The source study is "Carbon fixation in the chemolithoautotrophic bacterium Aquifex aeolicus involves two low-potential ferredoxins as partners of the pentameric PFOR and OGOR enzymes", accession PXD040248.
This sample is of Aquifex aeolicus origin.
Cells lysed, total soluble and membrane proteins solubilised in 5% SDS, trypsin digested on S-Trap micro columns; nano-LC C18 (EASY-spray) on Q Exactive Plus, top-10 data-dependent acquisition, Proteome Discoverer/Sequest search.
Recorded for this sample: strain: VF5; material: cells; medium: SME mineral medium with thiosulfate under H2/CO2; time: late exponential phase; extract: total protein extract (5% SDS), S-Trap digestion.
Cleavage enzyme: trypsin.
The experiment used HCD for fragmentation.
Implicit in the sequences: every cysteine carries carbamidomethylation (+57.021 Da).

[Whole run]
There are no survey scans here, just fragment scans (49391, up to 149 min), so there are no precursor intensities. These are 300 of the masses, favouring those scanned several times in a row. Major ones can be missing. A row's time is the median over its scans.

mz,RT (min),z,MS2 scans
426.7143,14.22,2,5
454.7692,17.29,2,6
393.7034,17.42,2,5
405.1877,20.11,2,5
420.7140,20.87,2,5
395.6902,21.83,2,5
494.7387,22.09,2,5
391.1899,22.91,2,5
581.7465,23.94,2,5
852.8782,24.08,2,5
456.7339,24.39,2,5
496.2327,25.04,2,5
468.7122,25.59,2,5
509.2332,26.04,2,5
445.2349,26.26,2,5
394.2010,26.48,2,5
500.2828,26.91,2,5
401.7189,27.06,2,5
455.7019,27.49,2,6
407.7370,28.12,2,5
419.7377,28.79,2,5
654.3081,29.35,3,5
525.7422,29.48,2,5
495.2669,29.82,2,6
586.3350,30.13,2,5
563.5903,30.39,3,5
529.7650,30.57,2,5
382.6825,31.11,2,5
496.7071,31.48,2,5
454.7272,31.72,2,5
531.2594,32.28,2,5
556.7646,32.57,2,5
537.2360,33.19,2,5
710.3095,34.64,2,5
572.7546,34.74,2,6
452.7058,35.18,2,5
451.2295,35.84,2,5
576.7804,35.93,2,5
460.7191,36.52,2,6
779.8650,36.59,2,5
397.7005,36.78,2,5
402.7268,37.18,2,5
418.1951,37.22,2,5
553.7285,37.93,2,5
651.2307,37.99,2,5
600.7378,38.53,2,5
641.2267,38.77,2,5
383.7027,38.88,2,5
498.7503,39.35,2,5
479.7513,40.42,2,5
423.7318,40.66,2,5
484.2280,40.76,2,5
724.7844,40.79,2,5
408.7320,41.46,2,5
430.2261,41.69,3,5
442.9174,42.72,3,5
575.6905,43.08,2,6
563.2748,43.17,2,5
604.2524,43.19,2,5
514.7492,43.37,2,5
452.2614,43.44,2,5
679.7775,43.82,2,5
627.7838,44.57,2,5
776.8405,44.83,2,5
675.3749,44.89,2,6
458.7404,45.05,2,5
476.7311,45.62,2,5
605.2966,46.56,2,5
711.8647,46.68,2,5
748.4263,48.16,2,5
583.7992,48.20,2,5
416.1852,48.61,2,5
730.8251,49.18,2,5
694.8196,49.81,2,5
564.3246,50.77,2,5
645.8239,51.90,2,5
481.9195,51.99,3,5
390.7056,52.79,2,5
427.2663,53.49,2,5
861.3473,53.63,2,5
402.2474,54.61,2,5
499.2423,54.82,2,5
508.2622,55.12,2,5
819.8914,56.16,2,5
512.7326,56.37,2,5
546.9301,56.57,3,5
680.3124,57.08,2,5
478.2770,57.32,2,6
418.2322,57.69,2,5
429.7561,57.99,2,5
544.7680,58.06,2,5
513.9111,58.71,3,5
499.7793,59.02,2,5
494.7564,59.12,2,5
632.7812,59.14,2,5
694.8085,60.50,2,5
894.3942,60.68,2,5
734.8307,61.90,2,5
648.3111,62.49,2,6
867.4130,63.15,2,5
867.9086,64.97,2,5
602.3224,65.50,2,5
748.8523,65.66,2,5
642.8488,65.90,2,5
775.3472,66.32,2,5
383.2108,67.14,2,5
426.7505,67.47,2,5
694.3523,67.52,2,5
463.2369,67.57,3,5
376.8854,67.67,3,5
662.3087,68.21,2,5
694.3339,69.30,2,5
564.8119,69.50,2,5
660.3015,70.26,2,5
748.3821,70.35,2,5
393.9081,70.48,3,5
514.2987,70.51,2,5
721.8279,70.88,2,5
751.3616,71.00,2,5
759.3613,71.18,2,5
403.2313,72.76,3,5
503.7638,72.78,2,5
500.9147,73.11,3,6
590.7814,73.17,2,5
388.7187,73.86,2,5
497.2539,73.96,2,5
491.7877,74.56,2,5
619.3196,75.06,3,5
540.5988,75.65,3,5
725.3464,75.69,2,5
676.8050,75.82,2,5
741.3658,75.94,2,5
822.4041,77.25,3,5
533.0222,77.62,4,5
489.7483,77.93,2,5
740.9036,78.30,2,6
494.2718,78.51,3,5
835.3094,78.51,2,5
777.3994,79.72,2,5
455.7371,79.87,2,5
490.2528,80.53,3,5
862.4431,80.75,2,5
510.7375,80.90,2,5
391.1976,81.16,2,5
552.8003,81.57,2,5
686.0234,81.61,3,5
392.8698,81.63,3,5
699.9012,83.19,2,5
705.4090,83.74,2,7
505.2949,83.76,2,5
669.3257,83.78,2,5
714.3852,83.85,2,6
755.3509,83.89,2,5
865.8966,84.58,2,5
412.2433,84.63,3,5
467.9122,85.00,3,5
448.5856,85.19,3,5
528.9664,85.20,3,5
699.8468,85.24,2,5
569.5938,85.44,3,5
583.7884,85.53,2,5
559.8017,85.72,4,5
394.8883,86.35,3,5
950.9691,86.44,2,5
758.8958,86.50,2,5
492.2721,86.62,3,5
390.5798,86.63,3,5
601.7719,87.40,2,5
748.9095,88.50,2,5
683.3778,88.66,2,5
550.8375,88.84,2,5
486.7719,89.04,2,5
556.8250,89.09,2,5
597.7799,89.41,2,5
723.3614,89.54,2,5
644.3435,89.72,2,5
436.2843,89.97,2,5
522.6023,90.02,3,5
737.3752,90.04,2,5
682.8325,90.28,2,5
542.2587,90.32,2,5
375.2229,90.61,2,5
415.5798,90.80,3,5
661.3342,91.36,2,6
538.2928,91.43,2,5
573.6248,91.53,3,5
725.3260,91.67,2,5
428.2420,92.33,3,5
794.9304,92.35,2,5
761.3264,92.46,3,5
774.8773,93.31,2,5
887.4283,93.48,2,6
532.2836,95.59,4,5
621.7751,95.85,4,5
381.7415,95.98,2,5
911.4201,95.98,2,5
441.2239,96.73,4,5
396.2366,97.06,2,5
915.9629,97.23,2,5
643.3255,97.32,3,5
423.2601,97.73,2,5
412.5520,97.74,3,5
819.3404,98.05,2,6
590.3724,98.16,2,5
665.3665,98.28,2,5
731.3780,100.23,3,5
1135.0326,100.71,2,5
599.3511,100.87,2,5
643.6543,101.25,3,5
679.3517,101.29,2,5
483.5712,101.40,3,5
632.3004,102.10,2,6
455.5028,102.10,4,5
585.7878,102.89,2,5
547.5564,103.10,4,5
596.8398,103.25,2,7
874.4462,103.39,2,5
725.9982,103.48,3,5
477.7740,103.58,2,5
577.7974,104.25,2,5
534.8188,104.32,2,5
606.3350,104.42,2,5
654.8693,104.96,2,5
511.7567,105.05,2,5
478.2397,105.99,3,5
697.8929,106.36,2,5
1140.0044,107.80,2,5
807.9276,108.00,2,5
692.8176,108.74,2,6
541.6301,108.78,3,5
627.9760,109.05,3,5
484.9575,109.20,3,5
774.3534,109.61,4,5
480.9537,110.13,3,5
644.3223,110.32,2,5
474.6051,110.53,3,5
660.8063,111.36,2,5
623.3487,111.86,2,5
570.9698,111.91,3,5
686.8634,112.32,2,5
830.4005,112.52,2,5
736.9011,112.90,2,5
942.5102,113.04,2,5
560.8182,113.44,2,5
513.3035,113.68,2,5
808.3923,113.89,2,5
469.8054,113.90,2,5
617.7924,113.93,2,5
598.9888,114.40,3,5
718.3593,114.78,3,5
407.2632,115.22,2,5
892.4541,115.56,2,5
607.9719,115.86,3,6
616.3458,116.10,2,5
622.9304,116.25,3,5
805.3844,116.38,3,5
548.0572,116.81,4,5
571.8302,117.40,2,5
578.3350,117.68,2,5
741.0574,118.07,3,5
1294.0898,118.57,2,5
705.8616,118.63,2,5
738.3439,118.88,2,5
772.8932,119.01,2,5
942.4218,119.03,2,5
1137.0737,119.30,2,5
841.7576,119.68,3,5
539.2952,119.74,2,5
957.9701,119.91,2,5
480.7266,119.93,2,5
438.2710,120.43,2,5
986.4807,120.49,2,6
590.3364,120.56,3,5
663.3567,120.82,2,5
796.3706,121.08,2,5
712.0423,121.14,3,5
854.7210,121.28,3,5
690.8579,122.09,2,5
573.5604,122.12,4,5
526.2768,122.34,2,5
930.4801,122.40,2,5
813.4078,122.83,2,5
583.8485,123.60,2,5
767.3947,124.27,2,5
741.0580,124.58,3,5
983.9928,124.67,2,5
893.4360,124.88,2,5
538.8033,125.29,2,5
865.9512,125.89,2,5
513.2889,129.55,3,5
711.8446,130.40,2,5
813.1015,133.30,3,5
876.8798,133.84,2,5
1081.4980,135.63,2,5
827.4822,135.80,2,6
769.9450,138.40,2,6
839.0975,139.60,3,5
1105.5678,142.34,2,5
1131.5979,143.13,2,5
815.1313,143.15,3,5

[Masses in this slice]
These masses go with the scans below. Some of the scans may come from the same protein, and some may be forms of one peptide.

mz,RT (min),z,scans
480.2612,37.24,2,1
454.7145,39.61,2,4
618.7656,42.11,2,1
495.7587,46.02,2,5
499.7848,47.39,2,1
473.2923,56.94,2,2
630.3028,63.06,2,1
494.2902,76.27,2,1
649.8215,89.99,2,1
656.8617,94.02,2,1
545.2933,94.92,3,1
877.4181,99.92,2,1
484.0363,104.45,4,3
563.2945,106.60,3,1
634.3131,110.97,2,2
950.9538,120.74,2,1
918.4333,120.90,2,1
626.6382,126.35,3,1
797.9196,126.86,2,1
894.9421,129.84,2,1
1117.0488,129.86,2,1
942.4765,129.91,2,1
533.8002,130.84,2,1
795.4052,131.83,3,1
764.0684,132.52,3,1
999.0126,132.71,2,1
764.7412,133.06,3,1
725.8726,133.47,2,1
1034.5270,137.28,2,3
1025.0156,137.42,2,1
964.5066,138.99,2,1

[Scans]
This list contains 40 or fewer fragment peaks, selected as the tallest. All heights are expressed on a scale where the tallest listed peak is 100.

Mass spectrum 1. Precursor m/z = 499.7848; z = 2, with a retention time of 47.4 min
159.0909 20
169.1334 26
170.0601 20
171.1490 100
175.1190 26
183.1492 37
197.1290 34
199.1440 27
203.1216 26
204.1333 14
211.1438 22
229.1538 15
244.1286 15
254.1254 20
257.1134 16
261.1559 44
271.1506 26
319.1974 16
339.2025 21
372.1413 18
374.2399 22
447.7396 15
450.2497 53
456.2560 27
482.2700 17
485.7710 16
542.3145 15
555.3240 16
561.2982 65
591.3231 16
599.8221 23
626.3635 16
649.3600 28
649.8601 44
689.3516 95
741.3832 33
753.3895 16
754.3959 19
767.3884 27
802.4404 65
Potential peptides: {"VPLGAPTSTR": "almost certain"}
From: Tryptophan synthase alpha chain (trpA, O67502)
Assigned peaks: 175.1190 y_1, 561.2982 y_5, 689.3516 y_7, 802.4404 y_8, 450.2497 y_9^2+, 197.1290 b_2, 169.1334 a_2, 339.2025 internal PLGA

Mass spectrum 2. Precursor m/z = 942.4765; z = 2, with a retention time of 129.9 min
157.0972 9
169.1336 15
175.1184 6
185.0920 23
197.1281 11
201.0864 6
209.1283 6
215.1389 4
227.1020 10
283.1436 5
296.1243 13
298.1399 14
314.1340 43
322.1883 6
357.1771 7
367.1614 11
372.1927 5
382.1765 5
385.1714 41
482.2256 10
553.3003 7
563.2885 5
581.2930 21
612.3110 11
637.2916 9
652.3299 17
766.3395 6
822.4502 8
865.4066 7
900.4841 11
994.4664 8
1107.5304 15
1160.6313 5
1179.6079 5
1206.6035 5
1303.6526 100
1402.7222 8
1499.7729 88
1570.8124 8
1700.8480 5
Potential peptides: {"SPEAPVPVLEVEGEEFR": "almost certain"}
From: ADP-heptose synthase (rfaE, O66836)
Assigned peaks: 175.1184 y_1, 322.1883 y_2, 637.2916 y_5, 766.3395 y_6, 865.4066 y_7, 1107.5304 y_9, 1206.6035 y_10, 1303.6526 y_11, 652.3299 y_11^2+, 1402.7222 y_12, 1499.7729 y_13, 1570.8124 y_14, 185.0920 b_2, 314.1340 b_3, 385.1714 b_4, 482.2256 b_5, 581.2930 b_6, 296.1243 b_3-18, 367.1614 b_4-18, 563.2885 b_6-18, 157.0972 a_2, 357.1771 a_4, 553.3003 a_6, 169.1336 internal PV-28, 197.1281 internal PV, 201.0864 internal EA, 227.1020 internal PE, 298.1399 internal PEA

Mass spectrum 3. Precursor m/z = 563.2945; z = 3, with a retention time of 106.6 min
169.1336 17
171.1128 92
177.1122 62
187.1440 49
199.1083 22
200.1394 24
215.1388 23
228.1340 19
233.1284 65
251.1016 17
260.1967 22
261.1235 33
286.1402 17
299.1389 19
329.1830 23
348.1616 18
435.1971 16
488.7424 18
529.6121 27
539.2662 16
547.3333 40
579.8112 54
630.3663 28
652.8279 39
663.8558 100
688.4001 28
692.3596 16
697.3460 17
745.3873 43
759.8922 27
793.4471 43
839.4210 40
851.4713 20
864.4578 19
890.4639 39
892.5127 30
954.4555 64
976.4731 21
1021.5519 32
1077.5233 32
Potential peptides: {"TPYPAHEVYQELLK": "almost certain"}
From: Histidinol-phosphate aminotransferase (hisC, O67857)
Assigned peaks: 260.1967 y_2, 187.1440 y_3^2+, 793.4471 y_6, 892.5127 y_7, 1021.5519 y_8, 579.8112 y_9^2+, 663.8558 y_11^2+, 745.3873 y_12^2+, 529.6121 y_13^3+, 199.1083 b_2, 171.1128 a_2, 435.1971 internal PAHE

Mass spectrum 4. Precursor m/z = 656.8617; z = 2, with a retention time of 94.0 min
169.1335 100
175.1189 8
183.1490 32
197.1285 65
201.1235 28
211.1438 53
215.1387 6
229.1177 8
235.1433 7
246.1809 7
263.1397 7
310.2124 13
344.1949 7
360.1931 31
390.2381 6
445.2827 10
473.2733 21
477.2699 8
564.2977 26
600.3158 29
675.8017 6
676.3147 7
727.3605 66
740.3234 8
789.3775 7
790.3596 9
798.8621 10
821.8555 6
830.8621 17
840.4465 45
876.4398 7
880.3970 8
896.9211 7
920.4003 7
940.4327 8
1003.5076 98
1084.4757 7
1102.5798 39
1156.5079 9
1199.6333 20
Potential peptides: {"IPVYIYSSGSVK": "almost certain"}
From: Enolase-phosphatase E1 (mtnC, O67786)
Assigned peaks: 246.1809 y_2, 390.2381 y_4, 477.2699 y_5, 564.2977 y_6, 727.3605 y_7, 840.4465 y_8, 1003.5076 y_9, 1102.5798 y_10, 1199.6333 y_11, 600.3158 y_11^2+, 211.1438 b_2, 310.2124 b_3, 473.2733 b_4, 183.1490 a_2, 445.2827 a_4, 169.1335 internal PV-28, 197.1285 internal PV, 235.1433 internal VY-28, 263.1397 internal VY, 360.1931 internal PVY

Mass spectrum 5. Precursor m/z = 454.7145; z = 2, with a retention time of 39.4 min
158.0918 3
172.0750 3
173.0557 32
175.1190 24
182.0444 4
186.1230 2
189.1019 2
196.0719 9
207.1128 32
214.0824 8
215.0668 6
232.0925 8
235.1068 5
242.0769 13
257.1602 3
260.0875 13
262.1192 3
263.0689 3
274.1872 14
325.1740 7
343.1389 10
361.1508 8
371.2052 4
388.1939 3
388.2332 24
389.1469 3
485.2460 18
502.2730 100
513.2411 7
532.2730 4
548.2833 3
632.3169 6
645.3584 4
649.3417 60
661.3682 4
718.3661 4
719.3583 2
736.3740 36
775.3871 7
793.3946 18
Potential peptides: no peptide assigned

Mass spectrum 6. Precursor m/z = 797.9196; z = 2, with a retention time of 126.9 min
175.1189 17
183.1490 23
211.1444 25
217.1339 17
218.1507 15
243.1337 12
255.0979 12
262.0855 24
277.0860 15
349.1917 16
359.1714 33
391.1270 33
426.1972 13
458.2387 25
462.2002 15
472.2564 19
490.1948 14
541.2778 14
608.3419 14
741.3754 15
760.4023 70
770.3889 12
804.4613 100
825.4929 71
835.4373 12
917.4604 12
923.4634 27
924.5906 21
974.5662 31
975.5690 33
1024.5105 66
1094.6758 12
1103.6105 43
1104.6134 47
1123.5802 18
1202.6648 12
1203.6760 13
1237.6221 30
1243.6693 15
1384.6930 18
Potential peptides: {"LPFNVTYPSQVMAK": "almost certain"}
From: Histidinol-phosphate aminotransferase (hisC, O67857)
Assigned peaks: 218.1507 y_2, 349.1917 y_3, 760.4023 y_7, 923.4634 y_8, 1024.5105 y_9, 1123.5802 y_10, 1237.6221 y_11, 1384.6930 y_12, 741.3754 y_13^2+, 211.1444 b_2, 472.2564 b_4, 835.4373 b_7, 183.1490 a_2, 359.1714 internal PFN, 458.2387 internal PFNV
Probable co-eluting peptide: GGM[Oxidation]EVEGIPVFNTVK, 2+, precursor 796.90. Ions: 262.0855 b_3, 391.1270 b_4, 490.1948 b_5, 608.3419 y_5, 804.4613 y_7, 974.5662 y_9, 1103.6105 y_10

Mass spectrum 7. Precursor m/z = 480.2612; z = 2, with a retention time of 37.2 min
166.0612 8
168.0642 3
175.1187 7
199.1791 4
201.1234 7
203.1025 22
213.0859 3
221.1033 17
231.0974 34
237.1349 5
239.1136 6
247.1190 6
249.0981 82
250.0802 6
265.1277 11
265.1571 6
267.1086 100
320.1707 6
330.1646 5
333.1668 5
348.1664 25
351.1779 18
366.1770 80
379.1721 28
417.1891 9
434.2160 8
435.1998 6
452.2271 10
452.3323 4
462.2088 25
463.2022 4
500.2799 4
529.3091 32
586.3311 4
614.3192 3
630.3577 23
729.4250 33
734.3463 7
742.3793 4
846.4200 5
Potential peptides: {"TEVTPASVR": "almost certain"}
From: Histidinol-phosphate aminotransferase (hisC, O67857)
Assigned peaks: 175.1187 y_1, 529.3091 y_5, 265.1571 y_5^2+, 630.3577 y_6, 729.4250 y_7, 231.0974 b_2, 330.1646 b_3, 213.0859 b_2-18, 203.1025 a_2

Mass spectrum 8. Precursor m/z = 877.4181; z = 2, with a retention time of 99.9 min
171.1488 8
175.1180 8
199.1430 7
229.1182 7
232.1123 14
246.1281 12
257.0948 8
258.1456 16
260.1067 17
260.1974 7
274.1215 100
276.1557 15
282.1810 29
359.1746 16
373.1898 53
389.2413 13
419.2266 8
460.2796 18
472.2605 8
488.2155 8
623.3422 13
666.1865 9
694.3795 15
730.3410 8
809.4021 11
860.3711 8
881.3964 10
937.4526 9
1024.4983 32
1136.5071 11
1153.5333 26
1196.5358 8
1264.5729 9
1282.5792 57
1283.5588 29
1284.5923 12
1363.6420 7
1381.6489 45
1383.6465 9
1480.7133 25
Potential peptides: {"ICVVEESQDAYAIEK": "almost certain"}
From: Recombination protein RecR (recR, O67455)
Assigned peaks: 276.1557 y_2, 389.2413 y_3, 460.2796 y_4, 623.3422 y_5, 694.3795 y_6, 809.4021 y_7, 937.4526 y_8, 1024.4983 y_9, 1153.5333 y_10, 1282.5792 y_11, 1381.6489 y_12, 1480.7133 y_13, 274.1215 b_2, 373.1898 b_3, 472.2605 b_4, 730.3410 b_6, 258.1456 y_2-18, 1136.5071 y_10-17, 1264.5729 y_11-18, 1363.6420 y_12-18, 246.1281 a_2, 171.1488 internal VV-28, 199.1430 internal VV, 229.1182 internal VE, 232.1123 internal CV-28, 260.1067 internal CV, 359.1746 internal CVV, 419.2266 internal AYAI, 488.2155 internal CVVE

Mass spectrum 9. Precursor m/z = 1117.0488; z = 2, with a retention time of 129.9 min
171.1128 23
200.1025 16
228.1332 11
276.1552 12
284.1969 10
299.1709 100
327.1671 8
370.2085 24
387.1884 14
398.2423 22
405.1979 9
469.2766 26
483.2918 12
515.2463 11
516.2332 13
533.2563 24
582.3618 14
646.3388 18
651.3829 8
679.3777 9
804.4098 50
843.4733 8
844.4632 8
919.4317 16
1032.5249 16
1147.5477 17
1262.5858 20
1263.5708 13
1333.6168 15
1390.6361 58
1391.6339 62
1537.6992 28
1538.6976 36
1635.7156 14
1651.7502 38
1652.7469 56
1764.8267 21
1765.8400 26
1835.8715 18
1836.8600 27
Potential peptides: {"VAQVALNFGADDLDGTIQEEK": "almost certain"}
From: Aminodeoxyfutalosine synthase (mqnE, O66888)
Assigned peaks: 276.1552 y_2, 405.1979 y_3, 533.2563 y_4, 646.3388 y_5, 804.4098 y_7, 919.4317 y_8, 1032.5249 y_9, 1147.5477 y_10, 1262.5858 y_11, 1333.6168 y_12, 1390.6361 y_13, 1537.6992 y_14, 1651.7502 y_15, 1764.8267 y_16, 1835.8715 y_17, 171.1128 b_2, 299.1709 b_3, 398.2423 b_4, 469.2766 b_5, 582.3618 b_6, 843.4733 b_8, 387.1884 y_3-18, 515.2463 y_4-18, 516.2332 y_4-17, 679.3777 b_7-17, 200.1025 internal AQ, 228.1332 internal QV, 284.1969 internal VAL, 370.2085 internal AQVA, 1391.6339 y_13 isotope, 1538.6976 y_14 isotope, 1652.7469 y_15 isotope, 1765.8400 y_16 isotope, 1836.8600 y_17 isotope

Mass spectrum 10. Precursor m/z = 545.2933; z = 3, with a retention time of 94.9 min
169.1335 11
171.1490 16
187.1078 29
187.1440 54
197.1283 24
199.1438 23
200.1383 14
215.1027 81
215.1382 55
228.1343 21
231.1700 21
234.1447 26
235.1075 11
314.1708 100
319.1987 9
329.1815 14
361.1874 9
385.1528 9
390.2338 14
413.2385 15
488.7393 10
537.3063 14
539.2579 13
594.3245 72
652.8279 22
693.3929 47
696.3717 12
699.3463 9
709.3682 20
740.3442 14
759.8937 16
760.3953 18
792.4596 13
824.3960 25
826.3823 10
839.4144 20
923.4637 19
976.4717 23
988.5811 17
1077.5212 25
Potential peptides: {"ELCDKPVVVGFGVSK": "almost certain"}
From: Tryptophan synthase alpha chain (trpA, O67502)
Assigned peaks: 234.1447 y_2, 390.2338 y_4, 537.3063 y_5, 594.3245 y_6, 693.3929 y_7, 792.4596 y_8, 988.5811 y_10, 696.3717 y_13^2+, 187.1078 y_4-17^2+, 385.1528 b_3-18, 824.3960 b_7-18, 923.4637 b_8-18, 215.1382 a_2, 361.1874 internal VGFG

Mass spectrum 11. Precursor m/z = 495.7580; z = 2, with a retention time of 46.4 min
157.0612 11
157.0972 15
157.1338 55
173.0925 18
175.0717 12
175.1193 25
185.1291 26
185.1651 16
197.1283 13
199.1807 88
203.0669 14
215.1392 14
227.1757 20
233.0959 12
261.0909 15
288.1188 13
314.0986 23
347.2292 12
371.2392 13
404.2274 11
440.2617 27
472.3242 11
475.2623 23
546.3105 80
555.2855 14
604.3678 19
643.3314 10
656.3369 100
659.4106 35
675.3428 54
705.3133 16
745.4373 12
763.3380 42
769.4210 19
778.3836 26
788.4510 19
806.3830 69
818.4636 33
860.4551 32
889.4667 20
Potential peptides: {"GELQEISSK": "about even"}
From: ATP-dependent DNA helicase RecG (recG, O67837), if the peptide is right
Assigned peaks: no ion series assigned

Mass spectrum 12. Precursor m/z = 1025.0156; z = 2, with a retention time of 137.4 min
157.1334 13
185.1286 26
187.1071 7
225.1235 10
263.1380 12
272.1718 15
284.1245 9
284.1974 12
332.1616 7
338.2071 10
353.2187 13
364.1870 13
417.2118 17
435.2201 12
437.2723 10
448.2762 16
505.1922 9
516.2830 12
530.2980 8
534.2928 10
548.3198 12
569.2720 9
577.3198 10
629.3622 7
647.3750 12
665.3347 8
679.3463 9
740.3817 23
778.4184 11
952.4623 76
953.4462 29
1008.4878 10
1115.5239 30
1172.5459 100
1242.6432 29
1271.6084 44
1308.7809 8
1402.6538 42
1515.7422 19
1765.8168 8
Potential peptides: {"ALVSYLMVGYPDYETSLK": "almost certain"}
From: Tryptophan synthase alpha chain (trpA, O67502)
Assigned peaks: 448.2762 y_4, 577.3198 y_5, 740.3817 y_6, 952.4623 y_8, 1115.5239 y_9, 1172.5459 y_10, 1271.6084 y_11, 1402.6538 y_12, 1515.7422 y_13, 1765.8168 y_15, 185.1286 b_2, 284.1974 b_3, 534.2928 b_5, 647.3750 b_6, 778.4184 b_7, 353.2187 b_4-18, 516.2830 b_5-18, 629.3622 b_6-18, 157.1334 a_2, 187.1071 internal VS, 364.1870 internal SYL, 417.2118 internal VGYP, 505.1922 internal PDYE

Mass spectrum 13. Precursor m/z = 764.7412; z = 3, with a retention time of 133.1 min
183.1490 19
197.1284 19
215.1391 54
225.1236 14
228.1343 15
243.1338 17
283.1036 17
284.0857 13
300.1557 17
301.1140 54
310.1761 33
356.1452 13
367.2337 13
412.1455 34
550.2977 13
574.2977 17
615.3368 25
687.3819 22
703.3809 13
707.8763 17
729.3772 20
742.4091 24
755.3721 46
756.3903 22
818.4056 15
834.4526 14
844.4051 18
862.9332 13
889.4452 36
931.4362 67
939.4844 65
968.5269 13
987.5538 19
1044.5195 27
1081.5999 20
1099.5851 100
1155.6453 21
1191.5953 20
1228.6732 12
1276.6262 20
Potential peptides: {"EIGLPPHEILFISDNPEELK via the M+2 peak": "highly likely"}
From: Enolase-phosphatase E1 (mtnC, O67786)
Assigned peaks: 615.3368 y_5, 729.3772 y_6, 844.4051 y_7, 931.4362 y_8, 1044.5195 y_9, 1191.5953 y_10, 939.4844 y_16^2+, 243.1338 b_2, 300.1557 b_3, 225.1236 b_2-18, 968.5269 b_9-18, 1081.5999 b_10-18, 1228.6732 b_11-18, 215.1391 a_2, 356.1452 internal PEE, 574.2977 internal PPHEI, 687.3819 internal PPHEIL

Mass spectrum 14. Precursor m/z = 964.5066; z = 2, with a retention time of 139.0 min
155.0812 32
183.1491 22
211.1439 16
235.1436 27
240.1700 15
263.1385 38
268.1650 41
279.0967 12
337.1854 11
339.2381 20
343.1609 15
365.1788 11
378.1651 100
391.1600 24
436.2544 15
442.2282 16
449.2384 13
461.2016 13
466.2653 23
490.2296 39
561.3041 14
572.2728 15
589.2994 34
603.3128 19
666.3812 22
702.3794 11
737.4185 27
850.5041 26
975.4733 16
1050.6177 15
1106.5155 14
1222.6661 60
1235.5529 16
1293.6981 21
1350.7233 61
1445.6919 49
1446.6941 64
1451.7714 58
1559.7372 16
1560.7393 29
Potential peptides: {"VYDVTGAGDTVIASITAFK": "almost certain"}
From: ADP-heptose synthase (rfaE, O66836)
Assigned peaks: 466.2653 y_4, 666.3812 y_6, 737.4185 y_7, 850.5041 y_8, 1050.6177 y_10, 1222.6661 y_12, 1293.6981 y_13, 1350.7233 y_14, 1451.7714 y_15, 263.1385 b_2, 378.1651 b_3, 449.2384 y_4-17, 235.1436 a_2, 279.0967 internal YD

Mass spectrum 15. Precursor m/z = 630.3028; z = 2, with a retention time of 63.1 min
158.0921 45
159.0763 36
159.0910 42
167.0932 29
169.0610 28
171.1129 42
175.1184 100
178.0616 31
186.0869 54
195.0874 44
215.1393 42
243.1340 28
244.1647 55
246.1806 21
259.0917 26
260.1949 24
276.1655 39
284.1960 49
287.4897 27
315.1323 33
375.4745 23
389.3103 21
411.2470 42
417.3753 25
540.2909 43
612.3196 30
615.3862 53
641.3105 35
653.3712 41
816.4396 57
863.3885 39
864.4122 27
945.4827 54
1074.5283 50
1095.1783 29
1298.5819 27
Potential peptides: {"NAEEYLEVHR": "almost certain"}
From: Aminodeoxyfutalosine synthase (mqnE, O66888)
Assigned peaks: 175.1184 y_1, 411.2470 y_3, 540.2909 y_4, 653.3712 y_5, 816.4396 y_6, 945.4827 y_7, 1074.5283 y_8, 186.0869 b_2, 315.1323 b_3, 169.0610 b_2-17, 158.0921 a_2

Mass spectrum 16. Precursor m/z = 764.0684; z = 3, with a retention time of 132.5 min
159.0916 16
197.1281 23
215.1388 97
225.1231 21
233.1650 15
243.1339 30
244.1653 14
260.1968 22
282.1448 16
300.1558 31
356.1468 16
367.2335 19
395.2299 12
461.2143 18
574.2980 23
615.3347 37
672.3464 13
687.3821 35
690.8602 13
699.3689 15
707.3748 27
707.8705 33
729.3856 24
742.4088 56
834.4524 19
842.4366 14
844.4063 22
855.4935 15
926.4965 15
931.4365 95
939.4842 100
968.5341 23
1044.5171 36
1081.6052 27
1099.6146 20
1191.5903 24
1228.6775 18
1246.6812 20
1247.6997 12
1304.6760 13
Potential peptides: {"EIGLPPHEILFISDNPEELK": "almost certain"}
From: Enolase-phosphatase E1 (mtnC, O67786)
Assigned peaks: 260.1968 y_2, 615.3347 y_5, 844.4063 y_7, 931.4365 y_8, 1044.5171 y_9, 1191.5903 y_10, 1304.6760 y_11, 842.4366 y_14^2+, 939.4842 y_16^2+, 243.1339 b_2, 300.1558 b_3, 1099.6146 b_10, 1246.6812 b_11, 225.1231 b_2-18, 282.1448 b_3-18, 395.2299 b_4-18, 1081.6052 b_10-18, 1228.6775 b_11-18, 215.1388 a_2, 356.1468 internal PEE, 461.2143 internal PPHE, 574.2980 internal PPHEI, 687.3821 internal PPHEIL

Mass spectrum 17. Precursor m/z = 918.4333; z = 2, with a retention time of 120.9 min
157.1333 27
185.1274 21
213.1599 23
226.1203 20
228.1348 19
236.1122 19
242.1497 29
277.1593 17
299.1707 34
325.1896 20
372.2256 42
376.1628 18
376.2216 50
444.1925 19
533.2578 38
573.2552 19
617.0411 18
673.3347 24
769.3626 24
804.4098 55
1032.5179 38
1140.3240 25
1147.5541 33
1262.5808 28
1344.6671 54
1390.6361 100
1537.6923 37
Against scan 9, this peptide measures about 397.23 Da lighter. Recurring here: that scan's y_4, y_7, y_9, y_10, y_11, y_13 and y_14. Shifted by that mass: that scan's b_6 to 185.1274 (b_2 here).
Potential peptides: {"ALNFGADDLDGTIQEEK": "almost certain"}
From: Aminodeoxyfutalosine synthase (mqnE, O66888)
Assigned peaks: 533.2578 y_4, 804.4098 y_7, 1032.5179 y_9, 1147.5541 y_10, 1262.5808 y_11, 1390.6361 y_13, 1537.6923 y_14, 769.3626 y_14^2+, 185.1274 b_2, 299.1707 b_3, 157.1333 a_2, 228.1348 internal LN, 242.1497 internal IQ

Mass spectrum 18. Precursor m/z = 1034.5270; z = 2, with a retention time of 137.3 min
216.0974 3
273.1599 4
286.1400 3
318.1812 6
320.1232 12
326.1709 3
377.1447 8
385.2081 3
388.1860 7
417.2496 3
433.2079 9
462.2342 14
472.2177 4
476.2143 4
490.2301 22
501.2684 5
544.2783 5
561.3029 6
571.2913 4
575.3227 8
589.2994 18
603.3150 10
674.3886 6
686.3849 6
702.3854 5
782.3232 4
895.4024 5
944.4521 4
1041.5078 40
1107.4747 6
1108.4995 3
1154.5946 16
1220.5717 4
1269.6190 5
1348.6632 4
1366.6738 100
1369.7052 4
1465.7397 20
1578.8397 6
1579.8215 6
Potential peptides: {"GIDGFIVPDLPPEEAEELK": "highly likely"}
From: Tryptophan synthase alpha chain (trpA, O67502)
Assigned peaks: 944.4521 y_8, 1041.5078 y_9, 1154.5946 y_10, 1269.6190 y_11, 1366.6738 y_12, 1465.7397 y_13, 1578.8397 y_14, 286.1400 b_3, 490.2301 b_5, 603.3150 b_6, 702.3854 b_7, 1348.6632 y_12-18, 472.2177 b_5-18, 462.2342 a_5, 575.3227 a_6, 674.3886 a_7, 318.1812 internal GFI, 320.1232 internal DGF, 326.1709 internal PDL, 417.2496 internal GFIV, 433.2079 internal IDGF

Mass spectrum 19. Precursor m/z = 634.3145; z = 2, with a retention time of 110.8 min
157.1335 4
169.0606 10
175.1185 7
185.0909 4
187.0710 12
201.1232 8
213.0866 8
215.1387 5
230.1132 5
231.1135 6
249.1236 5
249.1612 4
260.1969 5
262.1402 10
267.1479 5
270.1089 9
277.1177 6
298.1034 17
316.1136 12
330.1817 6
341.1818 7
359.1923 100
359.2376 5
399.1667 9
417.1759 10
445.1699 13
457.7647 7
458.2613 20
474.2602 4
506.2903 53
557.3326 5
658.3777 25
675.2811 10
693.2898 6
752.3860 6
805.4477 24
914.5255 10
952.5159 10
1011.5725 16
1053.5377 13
Potential peptides: unknown

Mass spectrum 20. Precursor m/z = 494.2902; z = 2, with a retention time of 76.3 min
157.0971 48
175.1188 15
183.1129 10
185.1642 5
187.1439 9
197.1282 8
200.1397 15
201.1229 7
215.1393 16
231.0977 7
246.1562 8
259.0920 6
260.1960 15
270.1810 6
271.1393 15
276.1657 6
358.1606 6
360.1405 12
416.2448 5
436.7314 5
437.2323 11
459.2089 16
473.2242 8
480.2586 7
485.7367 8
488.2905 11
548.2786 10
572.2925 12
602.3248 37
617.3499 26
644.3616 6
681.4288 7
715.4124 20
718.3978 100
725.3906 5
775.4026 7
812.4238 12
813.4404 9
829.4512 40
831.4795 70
Potential peptides: {"GVITEEVIK": "almost certain"}
From: ADP-heptose synthase (rfaE, O66836)
Assigned peaks: 260.1960 y_2, 617.3499 y_5, 718.3978 y_6, 831.4795 y_7, 416.2448 y_7^2+, 157.0971 b_2, 270.1810 b_3, 187.1439 internal IT-28, 197.1282 internal IT-18, 215.1393 internal IT, 231.0977 internal TE, 259.0920 internal EE, 358.1606 internal EEV, 360.1405 internal TEE, 459.2089 internal TEEV, 473.2242 internal ITEE

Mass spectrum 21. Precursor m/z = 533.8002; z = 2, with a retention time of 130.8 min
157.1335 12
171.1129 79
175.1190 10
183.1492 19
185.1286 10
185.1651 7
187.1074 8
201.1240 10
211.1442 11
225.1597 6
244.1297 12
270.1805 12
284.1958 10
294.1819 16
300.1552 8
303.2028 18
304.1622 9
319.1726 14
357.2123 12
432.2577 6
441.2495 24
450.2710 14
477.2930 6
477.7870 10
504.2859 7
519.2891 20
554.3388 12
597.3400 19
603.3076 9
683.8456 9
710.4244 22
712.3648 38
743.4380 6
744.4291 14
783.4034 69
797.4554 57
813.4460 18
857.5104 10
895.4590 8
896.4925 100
Potential peptides: {"AVLADFFGVK": "almost certain"}
From: Histidinol-phosphate aminotransferase (hisC, O67857)
Assigned peaks: 303.2028 y_3, 450.2710 y_4, 597.3400 y_5, 712.3648 y_6, 783.4034 y_7, 896.4925 y_8, 171.1129 b_2, 284.1958 b_3, 432.2577 y_4-18, 157.1335 internal LA-28, 185.1286 internal LA, 300.1552 internal LAD
Probable co-eluting peptide: GLVSGVIFFK, 2+, precursor 533.82. Ions: 270.1805 b_3, 294.1819 y_2, 357.2123 b_4, 441.2495 y_3, 710.4244 y_6, 797.4554 y_7

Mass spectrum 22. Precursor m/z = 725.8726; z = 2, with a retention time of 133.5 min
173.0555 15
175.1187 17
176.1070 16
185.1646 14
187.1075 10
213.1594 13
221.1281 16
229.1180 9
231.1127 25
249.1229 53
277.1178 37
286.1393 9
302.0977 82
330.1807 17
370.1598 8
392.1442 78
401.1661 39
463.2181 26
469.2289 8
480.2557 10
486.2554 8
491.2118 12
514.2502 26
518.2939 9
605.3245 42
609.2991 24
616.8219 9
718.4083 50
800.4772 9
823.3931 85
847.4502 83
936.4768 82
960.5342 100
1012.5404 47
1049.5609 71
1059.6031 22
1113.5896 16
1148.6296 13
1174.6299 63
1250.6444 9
Potential peptides: {"FEDVLELSETLR": "almost certain"}
From: Tryptophan synthase alpha chain (trpA, O67502)
Assigned peaks: 175.1187 y_1, 518.2939 y_4, 605.3245 y_5, 718.4083 y_6, 847.4502 y_7, 960.5342 y_8, 1059.6031 y_9, 1174.6299 y_10, 277.1178 b_2, 392.1442 b_3, 491.2118 b_4, 249.1229 a_2, 463.2181 a_4, 185.1646 internal VL-28, 213.1594 internal VL

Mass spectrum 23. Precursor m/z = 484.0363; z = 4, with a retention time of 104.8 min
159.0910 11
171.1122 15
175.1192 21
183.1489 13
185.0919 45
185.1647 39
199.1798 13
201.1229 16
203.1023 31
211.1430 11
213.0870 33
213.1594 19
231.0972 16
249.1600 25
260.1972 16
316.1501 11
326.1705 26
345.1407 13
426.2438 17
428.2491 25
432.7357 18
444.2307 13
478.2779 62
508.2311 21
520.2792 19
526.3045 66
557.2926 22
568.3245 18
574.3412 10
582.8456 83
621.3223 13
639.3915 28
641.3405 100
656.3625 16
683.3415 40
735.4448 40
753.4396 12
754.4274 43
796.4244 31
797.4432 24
Potential peptides: no peptide assigned

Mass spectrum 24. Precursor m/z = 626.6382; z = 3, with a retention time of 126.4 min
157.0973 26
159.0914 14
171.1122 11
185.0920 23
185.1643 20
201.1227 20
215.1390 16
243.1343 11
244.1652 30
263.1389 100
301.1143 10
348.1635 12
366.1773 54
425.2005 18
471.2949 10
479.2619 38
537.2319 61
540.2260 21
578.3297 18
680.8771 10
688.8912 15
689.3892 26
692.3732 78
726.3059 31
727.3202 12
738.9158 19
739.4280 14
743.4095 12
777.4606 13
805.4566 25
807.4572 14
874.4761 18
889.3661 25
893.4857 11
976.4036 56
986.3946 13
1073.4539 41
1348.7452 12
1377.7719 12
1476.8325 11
Potential peptides: {"EVHIVGGIPSYWDYDK": "almost certain"}
From: Aminodeoxyfutalosine synthase (mqnE, O66888)
Assigned peaks: 425.2005 y_3, 540.2260 y_4, 726.3059 y_5, 889.3661 y_6, 976.4036 y_7, 1073.4539 y_8, 537.2319 y_8^2+, 366.1773 b_3, 479.2619 b_4, 578.3297 b_5, 692.3732 b_7, 805.4566 b_8, 348.1635 b_3-18, 201.1227 a_2, 777.4606 a_8, 157.0973 internal VG, 171.1122 internal GI, 185.0920 internal PS, 159.0914 imm. W

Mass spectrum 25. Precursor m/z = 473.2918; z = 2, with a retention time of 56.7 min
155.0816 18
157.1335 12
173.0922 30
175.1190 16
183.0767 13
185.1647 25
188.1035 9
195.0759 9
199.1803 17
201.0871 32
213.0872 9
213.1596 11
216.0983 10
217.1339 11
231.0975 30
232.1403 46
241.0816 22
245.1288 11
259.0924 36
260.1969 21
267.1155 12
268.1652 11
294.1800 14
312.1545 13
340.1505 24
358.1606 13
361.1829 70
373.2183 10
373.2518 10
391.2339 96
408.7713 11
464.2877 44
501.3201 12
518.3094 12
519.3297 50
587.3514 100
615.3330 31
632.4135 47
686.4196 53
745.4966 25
Potential peptides: {"AEIKLPFK": "less likely"}
Assigned peaks: 294.1800 y_2, 391.2339 y_3, 632.4135 y_5, 745.4966 y_6, 373.2518 y_6^2+, 201.0871 b_2, 183.0767 b_2-18, 173.0922 a_2, 464.2877 p-18^2+
Probable co-eluting peptide: EEVLIEGR, 2+, precursor 472.76. Ions: 175.1190 y_1, 232.1403 y_2, 259.0924 b_2, 358.1606 b_3, 361.1829 y_3, 587.3514 y_5, 686.4196 y_6

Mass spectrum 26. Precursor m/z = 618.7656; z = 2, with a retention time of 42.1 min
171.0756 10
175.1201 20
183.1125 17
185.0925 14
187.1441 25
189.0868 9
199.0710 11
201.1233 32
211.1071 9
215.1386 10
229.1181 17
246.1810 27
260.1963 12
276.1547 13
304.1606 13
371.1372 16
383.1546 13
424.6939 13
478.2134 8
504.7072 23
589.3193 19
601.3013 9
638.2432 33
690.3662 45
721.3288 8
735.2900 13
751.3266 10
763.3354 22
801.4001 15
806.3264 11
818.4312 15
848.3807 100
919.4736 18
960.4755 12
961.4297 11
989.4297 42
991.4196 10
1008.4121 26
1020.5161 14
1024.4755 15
Potential peptides: {"EVCPICSDEK": "almost certain"}
From: Recombination protein RecR (recR, O67455)
Assigned peaks: 276.1547 y_2, 478.2134 y_4, 638.2432 y_5, 751.3266 y_6, 848.3807 y_7, 424.6939 y_7^2+, 1008.4121 y_8, 504.7072 y_8^2+, 229.1181 b_2, 211.1071 b_2-18, 371.1372 b_3-18, 201.1233 a_2
Probable co-eluting peptide: ESTTQTAEELK, 2+, precursor 618.80. Ions: 260.1963 y_2, 589.3193 y_5, 690.3662 y_6, 919.4736 y_8, 1020.5161 y_9

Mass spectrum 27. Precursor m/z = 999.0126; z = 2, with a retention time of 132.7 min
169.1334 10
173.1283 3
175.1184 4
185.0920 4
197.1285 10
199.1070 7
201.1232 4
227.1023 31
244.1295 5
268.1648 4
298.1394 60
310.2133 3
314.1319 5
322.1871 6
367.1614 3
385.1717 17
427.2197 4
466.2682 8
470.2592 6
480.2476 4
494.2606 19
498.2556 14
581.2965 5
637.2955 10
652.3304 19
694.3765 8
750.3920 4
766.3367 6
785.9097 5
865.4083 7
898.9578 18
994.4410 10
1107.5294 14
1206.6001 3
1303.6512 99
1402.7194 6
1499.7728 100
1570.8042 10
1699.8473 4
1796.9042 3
Relative to scan 2, the neutral mass is about 113.07 Da heavier. Shared peaks include scan 2's y_7, y_9, y_10, y_11, y_11^2+, y_12, y_13 and y_14. Shifted by that mass: that scan's b_4 to 498.2556 (b_5 here), b_6 to 694.3765 (b_7 here).
Potential peptides: {"ISPEAPVPVLEVEGEEFR": "almost certain"}
From: ADP-heptose synthase (rfaE, O66836)
Assigned peaks: 175.1184 y_1, 322.1871 y_2, 637.2955 y_5, 766.3367 y_6, 865.4083 y_7, 994.4410 y_8, 1107.5294 y_9, 1206.6001 y_10, 1303.6512 y_11, 652.3304 y_11^2+, 1402.7194 y_12, 1499.7728 y_13, 750.3920 y_13^2+, 1570.8042 y_14, 785.9097 y_14^2+, 1699.8473 y_15, 1796.9042 y_16, 898.9578 y_16^2+, 201.1232 b_2, 427.2197 b_4, 498.2556 b_5, 694.3765 b_7, 480.2476 b_5-18, 173.1283 a_2, 470.2592 a_5, 169.1334 internal PV-28, 185.0920 internal SP, 197.1285 internal PV, 199.1070 internal PE-28, 227.1023 internal PE, 268.1648 internal APV, 298.1394 internal PEA, 310.2133 internal PVL, 314.1319 internal SPE, 385.1717 internal SPEA, 494.2606 internal PEAPV

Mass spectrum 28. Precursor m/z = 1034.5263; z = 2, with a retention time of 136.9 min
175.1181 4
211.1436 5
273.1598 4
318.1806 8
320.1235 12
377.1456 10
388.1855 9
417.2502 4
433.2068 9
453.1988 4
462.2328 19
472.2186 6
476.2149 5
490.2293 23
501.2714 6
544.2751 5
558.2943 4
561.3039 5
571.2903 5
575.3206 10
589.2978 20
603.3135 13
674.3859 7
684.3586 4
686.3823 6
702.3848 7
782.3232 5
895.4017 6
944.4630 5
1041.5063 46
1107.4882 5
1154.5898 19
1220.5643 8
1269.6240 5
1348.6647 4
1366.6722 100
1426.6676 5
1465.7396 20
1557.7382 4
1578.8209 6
The same precursor as scan 18 and at about the same time. Shared peaks include that scan's b_7, y_8, y_9, y_10, y_11, y_12, y_13 and y_14.
Potential peptides: {"GIDGFIVPDLPPEEAEELK": "highly likely"}
From: Tryptophan synthase alpha chain (trpA, O67502)
Assigned peaks: 944.4630 y_8, 1041.5063 y_9, 1154.5898 y_10, 1269.6240 y_11, 1366.6722 y_12, 1465.7396 y_13, 1578.8209 y_14, 490.2293 b_5, 603.3135 b_6, 702.3848 b_7, 1348.6647 y_12-18, 472.2186 b_5-18, 462.2328 a_5, 575.3206 a_6, 674.3859 a_7, 211.1436 internal LP, 318.1806 internal GFI, 320.1235 internal DGF, 417.2502 internal GFIV, 433.2068 internal IDGF, 453.1988 internal PPEE

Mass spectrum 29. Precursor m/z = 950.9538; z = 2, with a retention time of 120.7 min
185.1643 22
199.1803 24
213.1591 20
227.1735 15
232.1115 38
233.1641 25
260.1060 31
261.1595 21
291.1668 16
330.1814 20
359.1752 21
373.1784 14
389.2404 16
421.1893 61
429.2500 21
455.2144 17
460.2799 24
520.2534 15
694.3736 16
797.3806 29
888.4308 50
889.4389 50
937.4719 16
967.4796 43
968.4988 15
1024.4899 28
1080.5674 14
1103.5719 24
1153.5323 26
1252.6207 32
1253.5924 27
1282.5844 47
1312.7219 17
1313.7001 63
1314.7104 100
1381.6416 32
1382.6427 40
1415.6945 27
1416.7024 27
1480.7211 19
Relative to scan 8, this peptide measures about 147.07 Da heavier. Shared peaks include scan 8's y_4, y_6, y_8, y_9, y_10, y_11, y_12 and y_13. Shifted by that mass: that scan's b_2 to 421.1893 (b_3 here), b_3 to 520.2534 (b_4 here).
Potential peptides: {"FICVVEESQDAYAIEK": "almost certain"}
From: Recombination protein RecR (recR, O67455)
Assigned peaks: 389.2404 y_3, 460.2799 y_4, 694.3736 y_6, 937.4719 y_8, 1024.4899 y_9, 1153.5323 y_10, 1282.5844 y_11, 1381.6416 y_12, 1480.7211 y_13, 261.1595 b_2, 421.1893 b_3, 520.2534 b_4, 233.1641 a_2, 359.1752 internal CVV, 1382.6427 y_12 isotope
Probable co-eluting peptide: IVSDAYGDIGLSGGSAFSGK, 2+, precursor 950.97. Ions: 213.1591 b_2, 291.1668 y_3, 797.3806 y_9, 967.4796 y_11, 1080.5674 y_12, 1252.6207 y_14

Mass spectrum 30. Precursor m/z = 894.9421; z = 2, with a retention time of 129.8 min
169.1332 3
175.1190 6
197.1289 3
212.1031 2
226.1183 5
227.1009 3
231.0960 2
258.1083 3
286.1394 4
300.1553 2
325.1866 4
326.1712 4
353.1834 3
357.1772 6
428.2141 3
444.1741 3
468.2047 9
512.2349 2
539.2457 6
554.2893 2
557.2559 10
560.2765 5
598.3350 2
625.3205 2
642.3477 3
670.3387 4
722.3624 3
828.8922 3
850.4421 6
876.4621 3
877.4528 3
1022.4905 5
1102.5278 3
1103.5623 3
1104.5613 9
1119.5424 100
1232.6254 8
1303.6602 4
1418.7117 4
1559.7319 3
Potential peptides: {"EAGLDALPGGGAEIFSER": "highly likely"}
From: Aminodeoxyfutalosine synthase (mqnE, O66888)
Assigned peaks: 175.1190 y_1, 1022.4905 y_10, 1119.5424 y_11, 560.2765 y_11^2+, 1232.6254 y_12, 1303.6602 y_13, 258.1083 b_3, 557.2559 b_6, 670.3387 b_7, 353.1834 b_4-18, 468.2047 b_5-18, 539.2457 b_6-18, 642.3477 a_7, 212.1031 internal PGG, 286.1394 internal GLD, 300.1553 internal LDA, 325.1866 internal LPGG, 357.1772 internal AGLD

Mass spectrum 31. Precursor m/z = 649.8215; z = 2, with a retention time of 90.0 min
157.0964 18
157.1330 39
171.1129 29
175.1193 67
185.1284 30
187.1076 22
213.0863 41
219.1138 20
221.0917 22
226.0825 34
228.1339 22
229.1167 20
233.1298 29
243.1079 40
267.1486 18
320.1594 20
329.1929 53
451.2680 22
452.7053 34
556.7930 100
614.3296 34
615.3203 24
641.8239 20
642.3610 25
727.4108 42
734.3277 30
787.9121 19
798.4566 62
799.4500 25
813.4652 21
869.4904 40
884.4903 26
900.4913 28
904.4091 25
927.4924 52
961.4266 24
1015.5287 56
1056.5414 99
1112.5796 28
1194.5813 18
Potential peptides: {"NQEEALYLYR": "almost certain"}
From: Aminodeoxyfutalosine synthase (mqnE, O66888)
Assigned peaks: 175.1193 y_1, 451.2680 y_3, 614.3296 y_4, 727.4108 y_5, 798.4566 y_6, 927.4924 y_7, 1056.5414 y_8, 243.1079 b_2, 226.0825 b_2-17

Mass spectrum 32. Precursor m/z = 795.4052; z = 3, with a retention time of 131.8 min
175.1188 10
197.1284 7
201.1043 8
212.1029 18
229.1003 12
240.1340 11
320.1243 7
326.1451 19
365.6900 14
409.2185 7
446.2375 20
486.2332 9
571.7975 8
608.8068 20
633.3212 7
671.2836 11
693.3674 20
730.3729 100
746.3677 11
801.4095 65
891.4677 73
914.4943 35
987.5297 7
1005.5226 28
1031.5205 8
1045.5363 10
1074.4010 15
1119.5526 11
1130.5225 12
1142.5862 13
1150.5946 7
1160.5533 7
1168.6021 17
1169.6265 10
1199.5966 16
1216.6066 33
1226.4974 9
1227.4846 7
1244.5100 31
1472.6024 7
Potential peptides: {"EKPVLGYFAYPNNPTGNLFSR": "highly likely"}
From: Histidinol-phosphate aminotransferase (hisC, O67857)
Assigned peaks: 175.1188 y_1, 409.2185 y_3, 693.3674 y_6, 891.4677 y_8, 446.2375 y_8^2+, 1119.5526 y_10, 1216.6066 y_11, 608.8068 y_11^2+, 1168.6021 b_10, 240.1340 b_2-18, 987.5297 b_9-18, 1150.5946 b_10-18, 326.1451 internal PNN
Probable co-eluting peptide: VGDPMNEDTDLGPMIAPSELER, 3+, precursor 796.03. Ions: 633.3212 y_5, 730.3729 y_6, 801.4095 y_7, 914.4943 y_8, 1045.5363 y_9, 1074.4010 b_10, 1142.5862 y_10, 1244.5100 b_12, 1472.6024 b_14

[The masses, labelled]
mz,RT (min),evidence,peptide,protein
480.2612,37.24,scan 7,TEVTPASVR,hisC
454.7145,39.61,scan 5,unassigned,-
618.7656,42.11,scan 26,EVCPICSDEK,recR
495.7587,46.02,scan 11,GELQEISSK (uncertain),"recG, if the peptide is right"
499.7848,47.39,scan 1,VPLGAPTSTR,trpA
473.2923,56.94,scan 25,AEIKLPFK (only a guess),-
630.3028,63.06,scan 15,NAEEYLEVHR,mqnE
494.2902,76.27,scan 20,GVITEEVIK,rfaE
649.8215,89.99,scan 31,NQEEALYLYR,mqnE
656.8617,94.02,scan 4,IPVYIYSSGSVK,mtnC
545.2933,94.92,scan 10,ELCDKPVVVGFGVSK,trpA
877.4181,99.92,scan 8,ICVVEESQDAYAIEK,recR
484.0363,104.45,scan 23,unassigned,-
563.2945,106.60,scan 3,TPYPAHEVYQELLK,hisC
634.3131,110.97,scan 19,unassigned,-
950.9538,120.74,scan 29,FICVVEESQDAYAIEK,recR
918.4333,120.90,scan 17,ALNFGADDLDGTIQEEK,mqnE
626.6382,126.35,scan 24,EVHIVGGIPSYWDYDK,mqnE
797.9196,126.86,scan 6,LPFNVTYPSQVMAK,hisC
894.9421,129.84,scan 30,EAGLDALPGGGAEIFSER,mqnE
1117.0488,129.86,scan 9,VAQVALNFGADDLDGTIQEEK,mqnE
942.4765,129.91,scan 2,SPEAPVPVLEVEGEEFR,rfaE
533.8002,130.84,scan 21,AVLADFFGVK,hisC
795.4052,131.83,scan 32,EKPVLGYFAYPNNPTGNLFSR,hisC
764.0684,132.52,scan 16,EIGLPPHEILFISDNPEELK,mtnC
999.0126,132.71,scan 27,ISPEAPVPVLEVEGEEFR,rfaE
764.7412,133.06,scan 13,EIGLPPHEILFISDNPEELK via the M+2 peak,mtnC
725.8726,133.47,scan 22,FEDVLELSETLR,trpA
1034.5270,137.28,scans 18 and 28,GIDGFIVPDLPPEEAEELK,trpA
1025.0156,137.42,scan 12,ALVSYLMVGYPDYETSLK,trpA
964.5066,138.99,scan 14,VYDVTGAGDTVIASITAFK,rfaE

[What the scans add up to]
- Scans 1, 10, 12, 18, 22 and 28: 5 peptides of Tryptophan synthase alpha chain (trpA, O67502). These scans cover residues 18-35, 78-89, 122-140, 151-160 and 203-217 of its 262 residues.
- Scans 2, 14, 20 and 27: 4 peptides of ADP-heptose synthase (rfaE, O66836). These scans cover residues 38-55, 160-168 and 255-273 of its 315 residues.
- Scans 3, 6, 7, 21 and 32: 5 peptides of Histidinol-phosphate aminotransferase (hisC, O67857). These scans cover residues 14-22, 62-71, 143-163, 234-247 and 295-308 of its 354 residues.
- Scans 4, 13 and 16: 2 peptides of Enolase-phosphatase E1 (mtnC, O67786). These scans cover residues 118-129 and 170-189 of its 223 residues.
- Scans 8, 26 and 29: 3 peptides of Recombination protein RecR (recR, O67455). These scans cover residues 80-89 and 94-109 of its 211 residues.
- Scans 9, 15, 17, 24, 30 and 31: 6 peptides of Aminodeoxyfutalosine synthase (mqnE, O66888). These scans cover residues 31-40, 117-132, 177-194, 205-214 and 308-328 of its 371 residues.